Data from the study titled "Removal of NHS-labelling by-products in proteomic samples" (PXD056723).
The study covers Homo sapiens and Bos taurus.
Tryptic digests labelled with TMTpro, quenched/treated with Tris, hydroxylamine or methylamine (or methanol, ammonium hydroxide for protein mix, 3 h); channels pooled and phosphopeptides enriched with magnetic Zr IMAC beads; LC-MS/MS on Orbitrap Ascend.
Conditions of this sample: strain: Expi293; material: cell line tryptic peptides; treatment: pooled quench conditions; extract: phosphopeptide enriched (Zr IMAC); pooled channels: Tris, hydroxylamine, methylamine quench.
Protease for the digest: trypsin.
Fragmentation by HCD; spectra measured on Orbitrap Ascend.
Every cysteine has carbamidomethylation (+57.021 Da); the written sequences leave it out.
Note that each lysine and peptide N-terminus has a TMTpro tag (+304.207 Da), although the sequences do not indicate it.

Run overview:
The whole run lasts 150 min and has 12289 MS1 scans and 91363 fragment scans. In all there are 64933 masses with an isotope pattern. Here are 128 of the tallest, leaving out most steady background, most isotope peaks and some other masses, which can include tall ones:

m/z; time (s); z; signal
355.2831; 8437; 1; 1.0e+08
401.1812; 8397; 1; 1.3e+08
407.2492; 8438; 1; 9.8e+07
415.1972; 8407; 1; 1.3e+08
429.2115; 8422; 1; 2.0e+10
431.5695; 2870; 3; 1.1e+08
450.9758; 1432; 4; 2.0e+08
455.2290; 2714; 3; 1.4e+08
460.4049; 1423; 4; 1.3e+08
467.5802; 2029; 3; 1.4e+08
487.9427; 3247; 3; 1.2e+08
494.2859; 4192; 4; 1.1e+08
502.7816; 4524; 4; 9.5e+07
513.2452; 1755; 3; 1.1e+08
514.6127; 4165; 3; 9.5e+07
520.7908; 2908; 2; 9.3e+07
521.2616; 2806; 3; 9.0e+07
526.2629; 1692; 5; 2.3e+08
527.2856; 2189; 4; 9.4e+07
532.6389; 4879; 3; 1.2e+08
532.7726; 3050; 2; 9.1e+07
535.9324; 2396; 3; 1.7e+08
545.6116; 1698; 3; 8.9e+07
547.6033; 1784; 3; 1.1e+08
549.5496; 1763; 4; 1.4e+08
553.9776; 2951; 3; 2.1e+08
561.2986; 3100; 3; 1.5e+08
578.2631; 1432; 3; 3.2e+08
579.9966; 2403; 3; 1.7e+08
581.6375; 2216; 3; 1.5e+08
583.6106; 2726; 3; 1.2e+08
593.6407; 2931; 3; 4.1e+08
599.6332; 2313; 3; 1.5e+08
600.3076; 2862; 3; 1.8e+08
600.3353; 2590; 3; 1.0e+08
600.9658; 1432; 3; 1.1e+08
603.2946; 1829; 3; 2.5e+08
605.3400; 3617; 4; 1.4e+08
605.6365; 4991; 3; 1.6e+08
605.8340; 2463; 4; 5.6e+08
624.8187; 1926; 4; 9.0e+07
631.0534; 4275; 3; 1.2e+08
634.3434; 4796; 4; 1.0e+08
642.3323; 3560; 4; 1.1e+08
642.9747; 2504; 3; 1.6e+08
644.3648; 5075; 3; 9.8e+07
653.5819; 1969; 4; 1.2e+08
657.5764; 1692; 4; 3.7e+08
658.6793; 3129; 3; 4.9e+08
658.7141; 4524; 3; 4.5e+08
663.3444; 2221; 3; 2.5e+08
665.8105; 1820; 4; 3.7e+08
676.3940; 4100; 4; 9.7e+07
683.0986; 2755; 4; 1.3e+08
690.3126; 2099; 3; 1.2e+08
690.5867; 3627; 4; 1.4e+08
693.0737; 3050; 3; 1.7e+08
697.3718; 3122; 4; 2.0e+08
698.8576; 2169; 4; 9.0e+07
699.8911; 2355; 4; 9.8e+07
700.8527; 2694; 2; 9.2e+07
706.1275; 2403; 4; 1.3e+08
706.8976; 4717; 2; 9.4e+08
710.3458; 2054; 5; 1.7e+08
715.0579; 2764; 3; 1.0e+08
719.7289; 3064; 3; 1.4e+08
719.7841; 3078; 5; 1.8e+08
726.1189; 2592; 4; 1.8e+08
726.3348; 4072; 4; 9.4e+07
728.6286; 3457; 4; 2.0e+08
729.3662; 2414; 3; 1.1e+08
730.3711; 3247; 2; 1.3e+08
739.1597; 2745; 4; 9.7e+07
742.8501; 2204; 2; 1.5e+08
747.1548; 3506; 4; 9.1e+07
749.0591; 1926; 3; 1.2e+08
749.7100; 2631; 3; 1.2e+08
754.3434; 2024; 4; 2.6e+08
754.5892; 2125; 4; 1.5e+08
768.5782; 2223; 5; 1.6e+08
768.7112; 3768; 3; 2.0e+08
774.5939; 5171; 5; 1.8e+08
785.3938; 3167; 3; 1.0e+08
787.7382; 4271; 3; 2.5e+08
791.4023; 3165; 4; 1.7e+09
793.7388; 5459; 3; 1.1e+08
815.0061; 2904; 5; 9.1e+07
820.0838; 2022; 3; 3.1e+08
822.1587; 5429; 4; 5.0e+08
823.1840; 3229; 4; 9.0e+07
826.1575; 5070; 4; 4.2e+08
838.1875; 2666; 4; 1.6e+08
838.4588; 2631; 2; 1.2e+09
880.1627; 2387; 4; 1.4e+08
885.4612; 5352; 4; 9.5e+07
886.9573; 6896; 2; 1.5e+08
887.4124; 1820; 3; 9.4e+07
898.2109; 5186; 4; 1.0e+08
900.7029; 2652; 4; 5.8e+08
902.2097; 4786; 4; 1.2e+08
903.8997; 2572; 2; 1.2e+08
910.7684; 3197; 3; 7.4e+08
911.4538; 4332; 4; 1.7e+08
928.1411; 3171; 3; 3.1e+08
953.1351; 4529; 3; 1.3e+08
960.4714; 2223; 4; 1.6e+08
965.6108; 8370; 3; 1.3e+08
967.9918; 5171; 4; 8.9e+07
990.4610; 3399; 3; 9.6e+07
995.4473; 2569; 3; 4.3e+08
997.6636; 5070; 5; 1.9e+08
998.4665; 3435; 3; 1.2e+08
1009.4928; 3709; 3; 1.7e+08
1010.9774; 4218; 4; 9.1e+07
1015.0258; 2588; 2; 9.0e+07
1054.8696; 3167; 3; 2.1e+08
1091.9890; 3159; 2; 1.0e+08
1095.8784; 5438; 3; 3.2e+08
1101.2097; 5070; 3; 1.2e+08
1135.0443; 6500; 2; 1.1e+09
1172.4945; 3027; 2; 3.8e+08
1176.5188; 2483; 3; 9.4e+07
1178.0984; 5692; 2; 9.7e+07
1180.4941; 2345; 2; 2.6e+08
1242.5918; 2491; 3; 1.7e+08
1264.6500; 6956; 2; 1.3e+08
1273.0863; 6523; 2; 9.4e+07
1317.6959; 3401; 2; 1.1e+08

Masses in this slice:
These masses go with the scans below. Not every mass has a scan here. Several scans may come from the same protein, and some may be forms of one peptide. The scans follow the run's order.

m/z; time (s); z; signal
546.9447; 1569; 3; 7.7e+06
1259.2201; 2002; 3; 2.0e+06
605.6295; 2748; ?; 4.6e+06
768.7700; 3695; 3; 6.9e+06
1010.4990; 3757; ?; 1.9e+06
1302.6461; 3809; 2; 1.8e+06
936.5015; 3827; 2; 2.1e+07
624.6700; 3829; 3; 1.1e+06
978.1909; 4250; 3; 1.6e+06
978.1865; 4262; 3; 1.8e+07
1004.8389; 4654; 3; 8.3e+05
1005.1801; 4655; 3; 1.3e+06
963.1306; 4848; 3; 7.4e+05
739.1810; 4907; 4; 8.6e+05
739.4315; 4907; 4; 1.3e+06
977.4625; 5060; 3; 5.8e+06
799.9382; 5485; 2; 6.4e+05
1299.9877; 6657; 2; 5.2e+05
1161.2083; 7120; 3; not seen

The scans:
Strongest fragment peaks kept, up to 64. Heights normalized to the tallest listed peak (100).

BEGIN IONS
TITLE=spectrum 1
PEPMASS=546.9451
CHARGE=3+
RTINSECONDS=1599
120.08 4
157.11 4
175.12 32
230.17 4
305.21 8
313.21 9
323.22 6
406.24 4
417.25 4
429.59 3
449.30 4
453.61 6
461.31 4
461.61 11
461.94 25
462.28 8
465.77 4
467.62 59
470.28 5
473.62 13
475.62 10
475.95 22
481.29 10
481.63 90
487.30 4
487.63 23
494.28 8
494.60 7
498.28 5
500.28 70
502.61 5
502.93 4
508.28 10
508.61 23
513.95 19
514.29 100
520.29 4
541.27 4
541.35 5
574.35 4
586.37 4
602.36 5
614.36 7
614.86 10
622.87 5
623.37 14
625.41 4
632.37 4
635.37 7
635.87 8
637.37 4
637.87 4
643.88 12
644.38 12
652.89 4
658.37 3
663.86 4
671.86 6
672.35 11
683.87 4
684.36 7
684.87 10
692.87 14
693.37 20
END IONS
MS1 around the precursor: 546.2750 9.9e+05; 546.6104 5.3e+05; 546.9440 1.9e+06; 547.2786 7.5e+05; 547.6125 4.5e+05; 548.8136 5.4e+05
Sequence: unknown

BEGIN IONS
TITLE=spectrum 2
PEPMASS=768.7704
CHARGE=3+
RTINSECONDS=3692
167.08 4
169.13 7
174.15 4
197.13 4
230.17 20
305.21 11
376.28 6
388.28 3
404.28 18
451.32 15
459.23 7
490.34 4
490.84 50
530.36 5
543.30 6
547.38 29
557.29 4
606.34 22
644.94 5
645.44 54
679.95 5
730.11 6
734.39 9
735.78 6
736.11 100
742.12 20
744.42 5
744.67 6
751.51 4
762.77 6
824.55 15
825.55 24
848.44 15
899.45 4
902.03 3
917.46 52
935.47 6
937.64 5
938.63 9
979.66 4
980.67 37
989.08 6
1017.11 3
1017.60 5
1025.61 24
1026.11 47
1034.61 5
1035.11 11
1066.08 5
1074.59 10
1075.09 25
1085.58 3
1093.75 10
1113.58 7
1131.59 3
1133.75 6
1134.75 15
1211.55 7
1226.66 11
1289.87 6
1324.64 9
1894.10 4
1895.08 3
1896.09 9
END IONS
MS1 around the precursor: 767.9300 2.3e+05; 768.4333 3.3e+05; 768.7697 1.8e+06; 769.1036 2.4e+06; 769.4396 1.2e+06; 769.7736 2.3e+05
Sequence: VSDQNS[Phospho]PVLPKK
Assignment confidence: secure
Next best: n/a
Peak labels:
- internal-PV-CO, 169.13
- internal-PV, 197.13
- intact tag, 305.21
- a1, 376.28
- b1, 404.28
- y1, 451.32
- y3²⁺, 490.84
- internal-PK, 530.36
- y4²⁺, 547.38
- b3, 606.34
- y6²⁺, 645.44
- y7-H3PO4²⁺, 679.95
- b4, 734.39
- precursor-H3PO4³⁺, 736.11
- precursor-H2O³⁺, 762.77
- b5, 848.44
- y11-H3PO4²⁺, 902.03
- b6-H3PO4, 917.46
- y3, 980.67
- y4, 1093.75
- b8-H3PO4, 1113.58
- b8, 1211.55
- b9-H3PO4, 1226.66
- y6, 1289.87
- b9, 1324.64

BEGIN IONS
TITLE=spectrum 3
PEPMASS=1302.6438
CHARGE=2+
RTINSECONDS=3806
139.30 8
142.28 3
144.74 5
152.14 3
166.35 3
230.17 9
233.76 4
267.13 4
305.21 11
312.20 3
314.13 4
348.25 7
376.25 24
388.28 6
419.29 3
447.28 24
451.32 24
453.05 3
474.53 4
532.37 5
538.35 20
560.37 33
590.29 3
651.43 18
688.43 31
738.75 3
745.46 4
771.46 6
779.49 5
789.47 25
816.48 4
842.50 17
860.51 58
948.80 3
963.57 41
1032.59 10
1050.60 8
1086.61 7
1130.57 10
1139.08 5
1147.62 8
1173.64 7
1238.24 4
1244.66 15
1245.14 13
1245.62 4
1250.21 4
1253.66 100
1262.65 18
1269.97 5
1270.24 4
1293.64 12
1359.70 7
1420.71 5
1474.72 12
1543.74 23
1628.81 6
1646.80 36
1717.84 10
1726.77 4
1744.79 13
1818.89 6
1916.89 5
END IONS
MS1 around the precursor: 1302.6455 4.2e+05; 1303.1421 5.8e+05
Sequence: AALQTAPESADDS[Phospho]PSQLSK
Assignment confidence: secure
Next best: n/a
Peak labels:
- intact tag, 305.21
- internal-PES, 314.13
- a1, 348.25
- b1, 376.25
- a2, 419.29
- b2, 447.28
- y1, 451.32
- a3, 532.37
- y2, 538.35
- b3, 560.37
- y3, 651.43
- b4, 688.43
- b5-H2O, 771.46
- y4, 779.49
- b5, 789.47
- b6-H2O, 842.50
- b6, 860.51
- y6, 963.57
- y7-H3PO4, 1032.59
- b8, 1086.61
- y7, 1130.57
- y8-H3PO4, 1147.62
- b9, 1173.64
- precursor-H3PO4²⁺, 1253.66
- y9-H3PO4, 1262.65
- precursor-H2O²⁺, 1293.64
- b11, 1359.70
- y11-H3PO4, 1420.71
- b12, 1474.72
- b13-H3PO4, 1543.74
- y13-H3PO4, 1646.80
- y14-H3PO4, 1717.84
- y13-H2O, 1726.77
- y13, 1744.79
- y15-H3PO4, 1818.89

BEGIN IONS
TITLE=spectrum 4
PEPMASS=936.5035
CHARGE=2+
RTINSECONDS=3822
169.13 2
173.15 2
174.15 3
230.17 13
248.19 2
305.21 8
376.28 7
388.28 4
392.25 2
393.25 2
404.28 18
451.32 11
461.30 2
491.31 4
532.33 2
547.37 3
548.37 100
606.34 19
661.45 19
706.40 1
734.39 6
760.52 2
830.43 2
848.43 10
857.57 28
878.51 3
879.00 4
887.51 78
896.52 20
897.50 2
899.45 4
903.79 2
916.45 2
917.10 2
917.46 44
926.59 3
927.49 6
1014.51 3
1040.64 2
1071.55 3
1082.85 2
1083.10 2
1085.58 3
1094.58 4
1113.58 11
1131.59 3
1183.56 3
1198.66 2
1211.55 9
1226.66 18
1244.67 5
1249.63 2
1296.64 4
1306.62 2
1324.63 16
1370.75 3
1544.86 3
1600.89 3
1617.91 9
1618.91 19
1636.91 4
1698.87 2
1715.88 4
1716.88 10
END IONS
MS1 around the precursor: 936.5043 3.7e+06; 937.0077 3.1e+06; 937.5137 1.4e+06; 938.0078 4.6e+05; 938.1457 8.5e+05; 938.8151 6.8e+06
Compared with scan 2, this peptide measures about 432.30 Da lighter. Shared peaks include scan 2's b1, b3, b4, b5, b8, b9 and y1. Moved by the same mass: scan 2's y3 to 548.37 (y2 here), y4 to 661.45 (y3 here), y6 to 857.57 (y5 here).
Sequence: VSDQNS[Phospho]PVLPK
Assignment confidence: secure
Next best: n/a
Peak labels:
- intact tag, 305.21
- a1, 376.28
- b1, 404.28
- y1, 451.32
- b2, 491.31
- y2, 548.37
- b3, 606.34
- y3, 661.45
- a4, 706.40
- b4, 734.39
- y4, 760.52
- b5-H2O, 830.43
- b5, 848.43
- y5, 857.57
- precursor-H3PO4²⁺, 887.51
- b6-H3PO4, 917.46
- y6-H3PO4, 926.59
- precursor-H2O²⁺, 927.49
- b7-H3PO4, 1014.51
- y7-H3PO4, 1040.64
- b8-H3PO4, 1113.58
- a8, 1183.56
- b8, 1211.55
- b9-H3PO4, 1226.66
- a9, 1296.64
- b9-H2O, 1306.62
- b9, 1324.63
- y10-H3PO4, 1370.75

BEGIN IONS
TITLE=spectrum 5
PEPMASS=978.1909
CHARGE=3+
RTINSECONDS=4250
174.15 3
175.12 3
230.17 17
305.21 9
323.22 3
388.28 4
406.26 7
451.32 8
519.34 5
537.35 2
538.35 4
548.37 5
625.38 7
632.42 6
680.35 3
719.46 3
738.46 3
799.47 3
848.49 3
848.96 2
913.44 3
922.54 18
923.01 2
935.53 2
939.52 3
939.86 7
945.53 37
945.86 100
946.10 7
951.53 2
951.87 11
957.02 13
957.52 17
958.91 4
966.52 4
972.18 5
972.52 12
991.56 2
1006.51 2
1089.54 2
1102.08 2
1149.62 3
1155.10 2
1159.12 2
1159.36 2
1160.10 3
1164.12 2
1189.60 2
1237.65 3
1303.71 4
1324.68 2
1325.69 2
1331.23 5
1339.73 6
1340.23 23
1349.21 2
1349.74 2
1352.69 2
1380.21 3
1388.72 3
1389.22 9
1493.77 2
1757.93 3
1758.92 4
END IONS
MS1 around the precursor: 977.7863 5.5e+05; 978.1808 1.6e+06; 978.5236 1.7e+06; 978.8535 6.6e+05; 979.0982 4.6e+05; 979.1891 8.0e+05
Sequence: TLLSESSSQSSKS[Phospho]PSLSSK
Assignment confidence: secure
Next best: n/a
Peak labels:
- intact tag, 305.21
- b1, 406.26
- y1, 451.32
- b2, 519.34
- y2, 538.35
- y3, 625.38
- b3, 632.42
- b4, 719.46
- y4, 738.46
- y10-H3PO4²⁺, 799.47
- b5, 848.49
- y6, 922.54
- b6, 935.53
- precursor-H3PO4³⁺, 945.53
- precursor-H3PO4³⁺ M+1, 945.86
- b13-H3PO4²⁺, 957.02
- b13-H3PO4²⁺ M+1, 957.52
- precursor-H2O³⁺, 972.18
- precursor-NH3³⁺, 972.52
- y7-H3PO4, 991.56
- y7, 1089.54
- y16-H3PO4²⁺, 1102.08
- b17-NH3²⁺, 1189.60
- b9, 1237.65
- b10, 1324.68
- b10 M+1, 1325.69

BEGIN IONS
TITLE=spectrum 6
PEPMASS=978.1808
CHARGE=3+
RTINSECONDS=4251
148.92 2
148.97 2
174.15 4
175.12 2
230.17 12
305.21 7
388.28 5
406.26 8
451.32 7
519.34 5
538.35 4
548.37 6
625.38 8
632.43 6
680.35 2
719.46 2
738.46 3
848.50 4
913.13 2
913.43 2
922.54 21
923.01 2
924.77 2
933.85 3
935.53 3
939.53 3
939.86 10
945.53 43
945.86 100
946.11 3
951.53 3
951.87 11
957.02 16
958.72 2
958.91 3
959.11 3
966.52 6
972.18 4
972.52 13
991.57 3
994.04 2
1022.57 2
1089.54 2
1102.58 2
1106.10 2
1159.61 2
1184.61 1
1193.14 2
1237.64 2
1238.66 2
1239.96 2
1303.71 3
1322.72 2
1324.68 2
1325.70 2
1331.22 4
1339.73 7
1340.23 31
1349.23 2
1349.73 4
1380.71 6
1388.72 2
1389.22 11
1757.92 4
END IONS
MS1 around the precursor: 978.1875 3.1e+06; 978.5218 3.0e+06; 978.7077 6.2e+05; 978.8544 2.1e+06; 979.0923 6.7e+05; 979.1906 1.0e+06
Same precursor as scan 5 and at about the same time. Recurring here: scan 5's b6, b10, y1, y2, y3, y4, y6 and y7.
Sequence: TLLSESSSQSSKS[Phospho]PSLSSK
Assignment confidence: secure
Next best: n/a
Peak labels:
- intact tag, 305.21
- b1, 406.26
- y1, 451.32
- b2, 519.34
- y2, 538.35
- y3, 625.38
- b3, 632.43
- b4, 719.46
- y4, 738.46
- b5, 848.50
- y6, 922.54
- b6, 935.53
- precursor-H3PO4³⁺, 945.53
- precursor-H3PO4³⁺ M+1, 945.86
- b13-H3PO4²⁺, 957.02
- precursor-H2O³⁺, 972.18
- precursor-NH3³⁺, 972.52
- y7-H3PO4, 991.57
- y14-H3PO4²⁺, 994.04
- y7, 1089.54
- b10, 1324.68

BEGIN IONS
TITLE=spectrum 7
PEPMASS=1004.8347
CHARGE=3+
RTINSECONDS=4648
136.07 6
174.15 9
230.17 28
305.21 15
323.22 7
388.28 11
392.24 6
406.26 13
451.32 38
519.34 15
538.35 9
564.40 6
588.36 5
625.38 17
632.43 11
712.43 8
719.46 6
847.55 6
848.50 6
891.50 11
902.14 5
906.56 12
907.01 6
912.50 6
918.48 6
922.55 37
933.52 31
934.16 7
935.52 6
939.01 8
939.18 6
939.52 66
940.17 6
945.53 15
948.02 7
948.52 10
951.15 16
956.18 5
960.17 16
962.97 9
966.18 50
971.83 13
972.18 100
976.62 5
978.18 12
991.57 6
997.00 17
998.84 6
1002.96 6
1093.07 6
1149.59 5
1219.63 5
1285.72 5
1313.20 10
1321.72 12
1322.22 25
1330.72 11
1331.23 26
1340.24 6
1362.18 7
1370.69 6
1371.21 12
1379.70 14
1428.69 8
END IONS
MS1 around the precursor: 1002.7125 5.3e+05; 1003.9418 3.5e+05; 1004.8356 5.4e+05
Relative to scan 5, this peptide measures about 79.93 Da heavier. Shared peaks include that scan's b3, b4, b5, b6, y1, y2, y3 and y6.
Sequence: TLLSESS[Phospho]SQSSKS[Phospho]PSLSSK
Assignment confidence: favoured
Next best: TLLSESSS[Phospho]QSSKS[Phospho]PSLSSK (outside chance); TLLSESSSQSS[Phospho]KS[Phospho]PSLSSK (outside chance); TLLSES[Phospho]SSQSSKS[Phospho]PSLSSK (outside chance)
Too few site-determining ions to place the modification firmly.
Peak labels (first sequence):
- intact tag, 305.21
- b1, 406.26
- y1, 451.32
- b2, 519.34
- y2, 538.35
- y3, 625.38
- b3, 632.43
- y8-H3PO4²⁺, 712.43
- b4, 719.46
- b5, 848.50
- y12-H3PO4²⁺, 907.01
- y6, 922.55
- b6, 935.52
- precursor-H3PO4³⁺, 972.18
- y7-H3PO4, 991.57
- b13-H3PO4²⁺, 997.00
- precursor-H2O³⁺, 998.84
- b9-H3PO4, 1219.63

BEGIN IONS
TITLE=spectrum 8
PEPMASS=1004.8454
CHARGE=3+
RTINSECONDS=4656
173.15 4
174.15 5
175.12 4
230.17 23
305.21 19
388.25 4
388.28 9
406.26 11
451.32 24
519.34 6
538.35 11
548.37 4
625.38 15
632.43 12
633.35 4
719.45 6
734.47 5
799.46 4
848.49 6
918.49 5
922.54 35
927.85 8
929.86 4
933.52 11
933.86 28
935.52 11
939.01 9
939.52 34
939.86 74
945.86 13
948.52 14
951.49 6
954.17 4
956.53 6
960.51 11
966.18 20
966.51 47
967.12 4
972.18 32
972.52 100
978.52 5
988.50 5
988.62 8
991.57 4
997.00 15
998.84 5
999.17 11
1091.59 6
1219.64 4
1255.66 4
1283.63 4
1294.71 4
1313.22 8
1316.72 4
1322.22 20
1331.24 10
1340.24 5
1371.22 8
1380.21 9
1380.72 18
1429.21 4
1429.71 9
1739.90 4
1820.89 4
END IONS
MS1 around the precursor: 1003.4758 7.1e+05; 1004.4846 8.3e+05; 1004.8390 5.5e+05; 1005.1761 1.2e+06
Sequence: TLLSESSS[Phospho]QSSKS[Phospho]PSLSSK
Assignment confidence: uncertain
Next best: TLLSESS[Phospho]SQSSKS[Phospho]PSLSSK (uncertain)
Too few site-determining ions to place the modification firmly.
Peak labels (first sequence):
- intact tag, 305.21
- b1, 406.26
- y1, 451.32
- b2, 519.34
- y2, 538.35
- y3, 625.38
- b3, 632.43
- b4, 719.45
- y10-H3PO4²⁺, 799.46
- b5, 848.49
- y6, 922.54
- b6, 935.52
- precursor-H3PO4³⁺, 972.18
- precursor-H3PO4³⁺ M+1, 972.52
- y7-H3PO4, 991.57
- b13-H3PO4²⁺, 997.00
- precursor-H2O³⁺, 998.84
- precursor-NH3³⁺, 999.17
- b8-H3PO4, 1091.59
- b9-H3PO4, 1219.64

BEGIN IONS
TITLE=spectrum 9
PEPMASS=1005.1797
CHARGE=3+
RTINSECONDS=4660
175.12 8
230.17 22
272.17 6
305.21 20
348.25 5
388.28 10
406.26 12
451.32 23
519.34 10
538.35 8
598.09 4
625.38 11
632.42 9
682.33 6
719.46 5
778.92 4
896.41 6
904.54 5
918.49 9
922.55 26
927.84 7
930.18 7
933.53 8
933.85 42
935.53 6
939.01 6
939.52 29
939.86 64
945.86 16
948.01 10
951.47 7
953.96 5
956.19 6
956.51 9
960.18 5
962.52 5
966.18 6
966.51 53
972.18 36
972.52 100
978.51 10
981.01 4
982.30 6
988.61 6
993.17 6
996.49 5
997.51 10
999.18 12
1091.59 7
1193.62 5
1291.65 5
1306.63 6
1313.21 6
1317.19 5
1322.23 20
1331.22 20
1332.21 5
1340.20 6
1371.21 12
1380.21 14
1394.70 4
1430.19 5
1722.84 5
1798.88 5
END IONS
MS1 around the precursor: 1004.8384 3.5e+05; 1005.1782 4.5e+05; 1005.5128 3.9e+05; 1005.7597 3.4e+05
Sequence: TLLSESS[Phospho]SQSSKS[Phospho]PSLSSK isolated at M+1
Assignment confidence: outside chance
Next best: TLLSESSS[Phospho]QSSKS[Phospho]PSLSSK isolated at M+1 (outside chance); TLLSESSSQS[Phospho]SKS[Phospho]PSLSSK isolated at M+1 (outside chance); TLLSESSSQSS[Phospho]KS[Phospho]PSLSSK isolated at M+1 (outside chance)
Too few site-determining ions to place the modification firmly.
Peak labels (first sequence):
- intact tag, 305.21
- b1, 406.26
- y1, 451.32
- b2, 519.34
- y2, 538.35
- y3, 625.38
- b3, 632.42
- b4, 719.46
- y6-H2O, 904.54
- y6, 922.55
- b6, 935.53
- precursor-H3PO4³⁺, 972.18
- precursor-H3PO4³⁺ M+1, 972.52
- precursor-NH3³⁺, 999.18
- b8-H3PO4, 1091.59

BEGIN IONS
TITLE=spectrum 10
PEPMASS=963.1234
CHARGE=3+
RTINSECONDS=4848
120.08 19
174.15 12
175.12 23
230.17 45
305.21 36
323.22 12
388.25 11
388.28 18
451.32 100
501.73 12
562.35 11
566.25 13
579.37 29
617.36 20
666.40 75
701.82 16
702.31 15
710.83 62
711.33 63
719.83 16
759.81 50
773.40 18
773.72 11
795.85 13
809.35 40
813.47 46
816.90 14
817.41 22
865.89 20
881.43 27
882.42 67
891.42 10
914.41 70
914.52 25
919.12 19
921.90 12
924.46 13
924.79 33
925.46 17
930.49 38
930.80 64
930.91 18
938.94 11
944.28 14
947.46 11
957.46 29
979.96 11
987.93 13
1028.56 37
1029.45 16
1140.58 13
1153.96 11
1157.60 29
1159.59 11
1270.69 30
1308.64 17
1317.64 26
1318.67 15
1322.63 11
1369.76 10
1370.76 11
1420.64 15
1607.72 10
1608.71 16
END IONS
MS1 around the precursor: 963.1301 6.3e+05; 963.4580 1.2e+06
Sequence: RSS[Phospho]SAEESGQDVLENTFSQK
Assignment confidence: outside chance
Next best: RS[Phospho]SSAEESGQDVLENTFSQK (outside chance); RSSS[Phospho]AEESGQDVLENTFSQK (outside chance)
Too few site-determining ions to place the modification firmly.
Peak labels (first sequence):
- F immonium, 120.08
- intact tag, 305.21
- y1, 451.32
- b6²⁺, 501.73
- y2-NH3, 562.35
- b7²⁺, 566.25
- y2, 579.37
- b3-H3PO4, 617.36
- y3, 666.40
- b10²⁺, 702.31
- b11-H3PO4²⁺, 710.83
- b11-H3PO4²⁺ M+1, 711.33
- b11²⁺, 759.81
- b12²⁺, 809.35
- y4, 813.47
- b13-H3PO4²⁺, 816.90
- b13-H3PO4²⁺ M+1, 817.41
- b13²⁺, 865.89
- b14-H3PO4²⁺, 881.43
- y5, 914.52
- b14-NH3²⁺, 921.90
- precursor-NH3³⁺, 957.46
- y6, 1028.56
- b16-NH3²⁺, 1029.45
- y7-NH3, 1140.58
- y7, 1157.60
- y8, 1270.69
- y9, 1369.76
- y9 M+1, 1370.76
- b11-H3PO4, 1420.64

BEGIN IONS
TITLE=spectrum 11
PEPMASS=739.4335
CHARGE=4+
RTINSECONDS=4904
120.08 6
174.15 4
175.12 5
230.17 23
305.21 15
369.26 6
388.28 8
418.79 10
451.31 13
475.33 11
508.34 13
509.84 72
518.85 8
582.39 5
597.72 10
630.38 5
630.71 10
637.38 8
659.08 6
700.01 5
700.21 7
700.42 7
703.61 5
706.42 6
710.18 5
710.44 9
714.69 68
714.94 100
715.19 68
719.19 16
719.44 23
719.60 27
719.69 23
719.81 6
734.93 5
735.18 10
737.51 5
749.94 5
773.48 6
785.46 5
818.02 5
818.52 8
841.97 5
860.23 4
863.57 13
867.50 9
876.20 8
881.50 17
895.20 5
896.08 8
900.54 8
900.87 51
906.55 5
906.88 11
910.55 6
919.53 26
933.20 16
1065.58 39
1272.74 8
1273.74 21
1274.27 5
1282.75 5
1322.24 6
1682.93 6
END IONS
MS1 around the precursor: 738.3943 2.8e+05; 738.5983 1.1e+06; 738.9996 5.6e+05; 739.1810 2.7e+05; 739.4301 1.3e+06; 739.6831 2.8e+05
Sequence: KVLS[Phospho]PTAAKPSPFEGK isolated at M+1
Assignment confidence: probable
Next best: n/a
Peak labels:
- F immonium, 120.08
- intact tag, 305.21
- b1²⁺, 369.26
- b2²⁺, 418.79
- y1, 451.31
- b3²⁺, 475.33
- y2, 508.34
- b4-H3PO4²⁺, 509.84
- b9³⁺, 630.38
- b9³⁺ M+1, 630.71
- y3, 637.38
- precursor-H3PO4⁴⁺, 714.69
- precursor-H3PO4⁴⁺ M+1, 714.94
- precursor-H3PO4⁴⁺ M+2, 715.19
- precursor-NH3⁴⁺, 734.93
- precursor-NH3⁴⁺ M+1, 735.18
- b1, 737.51
- internal-PTAAK, 773.48
- y5, 881.50
- b9-H3PO4²⁺, 896.08
- y12²⁺, 919.53
- y7, 1065.58

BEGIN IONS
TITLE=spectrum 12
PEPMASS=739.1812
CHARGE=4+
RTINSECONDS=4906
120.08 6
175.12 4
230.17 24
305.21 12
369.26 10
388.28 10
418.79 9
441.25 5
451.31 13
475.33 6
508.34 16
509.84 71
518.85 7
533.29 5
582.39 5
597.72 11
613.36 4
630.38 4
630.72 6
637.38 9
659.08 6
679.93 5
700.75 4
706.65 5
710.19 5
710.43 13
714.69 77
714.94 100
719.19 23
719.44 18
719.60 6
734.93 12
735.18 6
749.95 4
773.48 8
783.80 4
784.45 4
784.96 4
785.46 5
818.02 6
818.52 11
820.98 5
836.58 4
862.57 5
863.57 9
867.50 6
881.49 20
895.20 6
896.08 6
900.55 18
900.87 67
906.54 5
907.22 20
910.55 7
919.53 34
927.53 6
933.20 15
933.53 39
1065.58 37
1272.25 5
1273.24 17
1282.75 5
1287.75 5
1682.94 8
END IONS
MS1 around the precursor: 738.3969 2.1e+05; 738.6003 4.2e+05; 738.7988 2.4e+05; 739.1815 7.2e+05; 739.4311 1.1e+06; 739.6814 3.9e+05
Sequence: KVLS[Phospho]PTAAKPSPFEGK
Assignment confidence: secure
Next best: n/a
Peak labels:
- F immonium, 120.08
- intact tag, 305.21
- b1²⁺, 369.26
- b2²⁺, 418.79
- y5²⁺, 441.25
- y1, 451.31
- b3²⁺, 475.33
- y2, 508.34
- b4-H3PO4²⁺, 509.84
- y7²⁺, 533.29
- y12³⁺, 613.36
- b9³⁺, 630.38
- y3, 637.38
- b8-H3PO4²⁺, 679.93
- precursor-H3PO4⁴⁺, 714.69
- precursor-H3PO4⁴⁺ M+1, 714.94
- precursor-NH3⁴⁺, 734.93
- precursor-NH3⁴⁺ M+1, 735.18
- internal-PTAAK, 773.48
- y4, 784.45
- y9²⁺, 784.96
- y9²⁺ M+1, 785.46
- b2, 836.58
- y5, 881.49
- b9-H3PO4²⁺, 896.08
- y12²⁺, 919.53
- y7, 1065.58

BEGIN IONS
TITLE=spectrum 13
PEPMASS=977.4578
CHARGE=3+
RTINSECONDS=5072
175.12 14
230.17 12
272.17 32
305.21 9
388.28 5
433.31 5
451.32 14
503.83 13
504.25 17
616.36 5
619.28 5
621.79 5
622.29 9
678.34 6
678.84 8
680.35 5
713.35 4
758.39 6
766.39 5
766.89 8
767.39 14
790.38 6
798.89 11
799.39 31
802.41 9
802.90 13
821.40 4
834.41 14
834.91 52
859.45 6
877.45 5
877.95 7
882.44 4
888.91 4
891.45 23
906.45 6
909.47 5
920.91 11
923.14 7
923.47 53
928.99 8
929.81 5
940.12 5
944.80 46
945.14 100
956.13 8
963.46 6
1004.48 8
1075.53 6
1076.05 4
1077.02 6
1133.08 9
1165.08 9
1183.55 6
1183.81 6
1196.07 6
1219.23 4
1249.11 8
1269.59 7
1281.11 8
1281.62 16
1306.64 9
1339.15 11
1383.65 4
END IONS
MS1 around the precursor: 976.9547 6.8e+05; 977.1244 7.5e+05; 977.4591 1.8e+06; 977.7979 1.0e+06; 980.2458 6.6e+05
Sequence: none found

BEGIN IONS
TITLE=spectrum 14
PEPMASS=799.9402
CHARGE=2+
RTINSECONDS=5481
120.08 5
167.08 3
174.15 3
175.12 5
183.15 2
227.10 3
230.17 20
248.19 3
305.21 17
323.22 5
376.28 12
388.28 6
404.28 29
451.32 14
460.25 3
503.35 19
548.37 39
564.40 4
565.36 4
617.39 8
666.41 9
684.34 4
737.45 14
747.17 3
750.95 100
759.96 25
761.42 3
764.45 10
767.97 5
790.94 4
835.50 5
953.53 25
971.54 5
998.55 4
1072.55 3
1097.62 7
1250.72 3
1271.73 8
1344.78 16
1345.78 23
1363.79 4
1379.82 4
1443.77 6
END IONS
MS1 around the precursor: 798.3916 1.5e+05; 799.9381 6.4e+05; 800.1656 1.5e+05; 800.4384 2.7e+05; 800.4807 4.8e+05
Sequence: VVYAFS[Phospho]PK
Assignment confidence: secure
Next best: n/a
Peak labels:
- F immonium, 120.08
- intact tag, 305.21
- a1, 376.28
- b1, 404.28
- y1, 451.32
- b2, 503.35
- y2, 548.37
- y3-H3PO4, 617.39
- b3, 666.41
- b4, 737.45
- precursor-H3PO4²⁺, 750.95
- y4-H3PO4, 764.45
- precursor-H2O²⁺, 790.94
- y5-H3PO4, 835.50
- b6-H3PO4, 953.53
- y6-H3PO4, 998.55
- y7-H3PO4, 1097.62

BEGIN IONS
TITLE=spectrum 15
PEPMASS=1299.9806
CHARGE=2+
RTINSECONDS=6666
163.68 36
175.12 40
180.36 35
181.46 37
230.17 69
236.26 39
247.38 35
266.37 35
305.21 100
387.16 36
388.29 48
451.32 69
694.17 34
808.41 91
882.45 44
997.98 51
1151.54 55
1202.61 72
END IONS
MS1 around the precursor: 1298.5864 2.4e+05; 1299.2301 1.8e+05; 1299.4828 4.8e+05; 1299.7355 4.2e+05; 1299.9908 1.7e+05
Sequence: not identified

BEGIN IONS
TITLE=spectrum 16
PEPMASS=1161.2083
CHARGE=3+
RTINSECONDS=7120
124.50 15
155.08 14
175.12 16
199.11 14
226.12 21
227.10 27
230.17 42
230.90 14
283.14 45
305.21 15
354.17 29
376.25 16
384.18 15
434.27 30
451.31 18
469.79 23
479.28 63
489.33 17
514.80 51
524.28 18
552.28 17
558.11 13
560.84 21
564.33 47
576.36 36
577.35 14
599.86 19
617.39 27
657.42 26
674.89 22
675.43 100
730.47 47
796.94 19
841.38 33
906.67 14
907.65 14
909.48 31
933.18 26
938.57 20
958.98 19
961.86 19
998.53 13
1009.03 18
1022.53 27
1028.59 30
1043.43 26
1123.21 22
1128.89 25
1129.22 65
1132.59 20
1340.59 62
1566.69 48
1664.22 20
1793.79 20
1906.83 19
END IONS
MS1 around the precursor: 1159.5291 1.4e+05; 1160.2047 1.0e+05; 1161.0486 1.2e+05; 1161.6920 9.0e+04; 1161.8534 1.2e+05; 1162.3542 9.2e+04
Sequence: AQLLHALS[Phospho]LDEGGPEPEPSLSDSSSGGSFGR
Assignment confidence: probable
Next best: n/a
Peak labels:
- y1, 175.12
- intact tag, 305.21
- b1, 376.25
- b5²⁺, 434.27
- b6²⁺, 469.79
- b8-H3PO4²⁺, 560.84
- b3, 617.39
- b10-H3PO4²⁺, 674.89
- b4, 730.47
- y9, 841.38
- b15-H3PO4²⁺, 909.48
- b6, 938.57
- b17-H3PO4²⁺, 1022.53
- y11, 1043.43
- y14, 1340.59
- y16, 1566.69
- y20, 1906.83

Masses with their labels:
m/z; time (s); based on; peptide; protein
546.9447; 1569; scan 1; no label; -
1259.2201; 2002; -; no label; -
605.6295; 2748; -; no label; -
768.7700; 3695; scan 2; VSDQNS[Phospho]PVLPKK; USP24
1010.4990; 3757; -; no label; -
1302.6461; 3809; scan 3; AALQTAPESADDS[Phospho]PSQLSK; FOXO3
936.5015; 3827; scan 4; VSDQNS[Phospho]PVLPK; USP24
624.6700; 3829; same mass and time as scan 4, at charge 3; VSDQNS[Phospho]PVLPK; USP24
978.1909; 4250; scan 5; TLLSESSSQSSKS[Phospho]PSLSSK; USP24
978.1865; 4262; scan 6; TLLSESSSQSSKS[Phospho]PSLSSK; USP24
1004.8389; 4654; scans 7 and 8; TLLSESS[Phospho]SQSSKS[Phospho]PSLSSK (site uncertain); USP24
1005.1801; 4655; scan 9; TLLSESS[Phospho]SQSSKS[Phospho]PSLSSK isolated at M+1 (only a guess); USP24, if the peptide is right
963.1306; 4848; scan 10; RSS[Phospho]SAEESGQDVLENTFSQK (site uncertain); GOLGB1
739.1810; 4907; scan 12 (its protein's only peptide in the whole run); KVLS[Phospho]PTAAKPSPFEGK; PPP1R10 (rests on one peptide)
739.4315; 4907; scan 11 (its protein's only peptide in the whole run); KVLS[Phospho]PTAAKPSPFEGK isolated at M+1; PPP1R10 (rests on one peptide)
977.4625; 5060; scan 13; no label; -
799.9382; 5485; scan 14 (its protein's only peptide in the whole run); VVYAFS[Phospho]PK; ARHGAP32 (rests on one peptide)
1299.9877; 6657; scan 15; no label; -
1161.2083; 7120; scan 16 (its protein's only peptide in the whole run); AQLLHALS[Phospho]LDEGGPEPEPSLSDSSSGGSFGR; N4BP3 (rests on one peptide)

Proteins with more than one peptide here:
- Scans 2, 4, 5, 6 and 7: 3 peptides of Ubiquitin carboxyl-terminal hydrolase 24 (USP24, Q9UPU5). These scans cover residues 1129-1147 and 2042-2053 of its 2620 residues. Scans 8 and 9 may belong here too.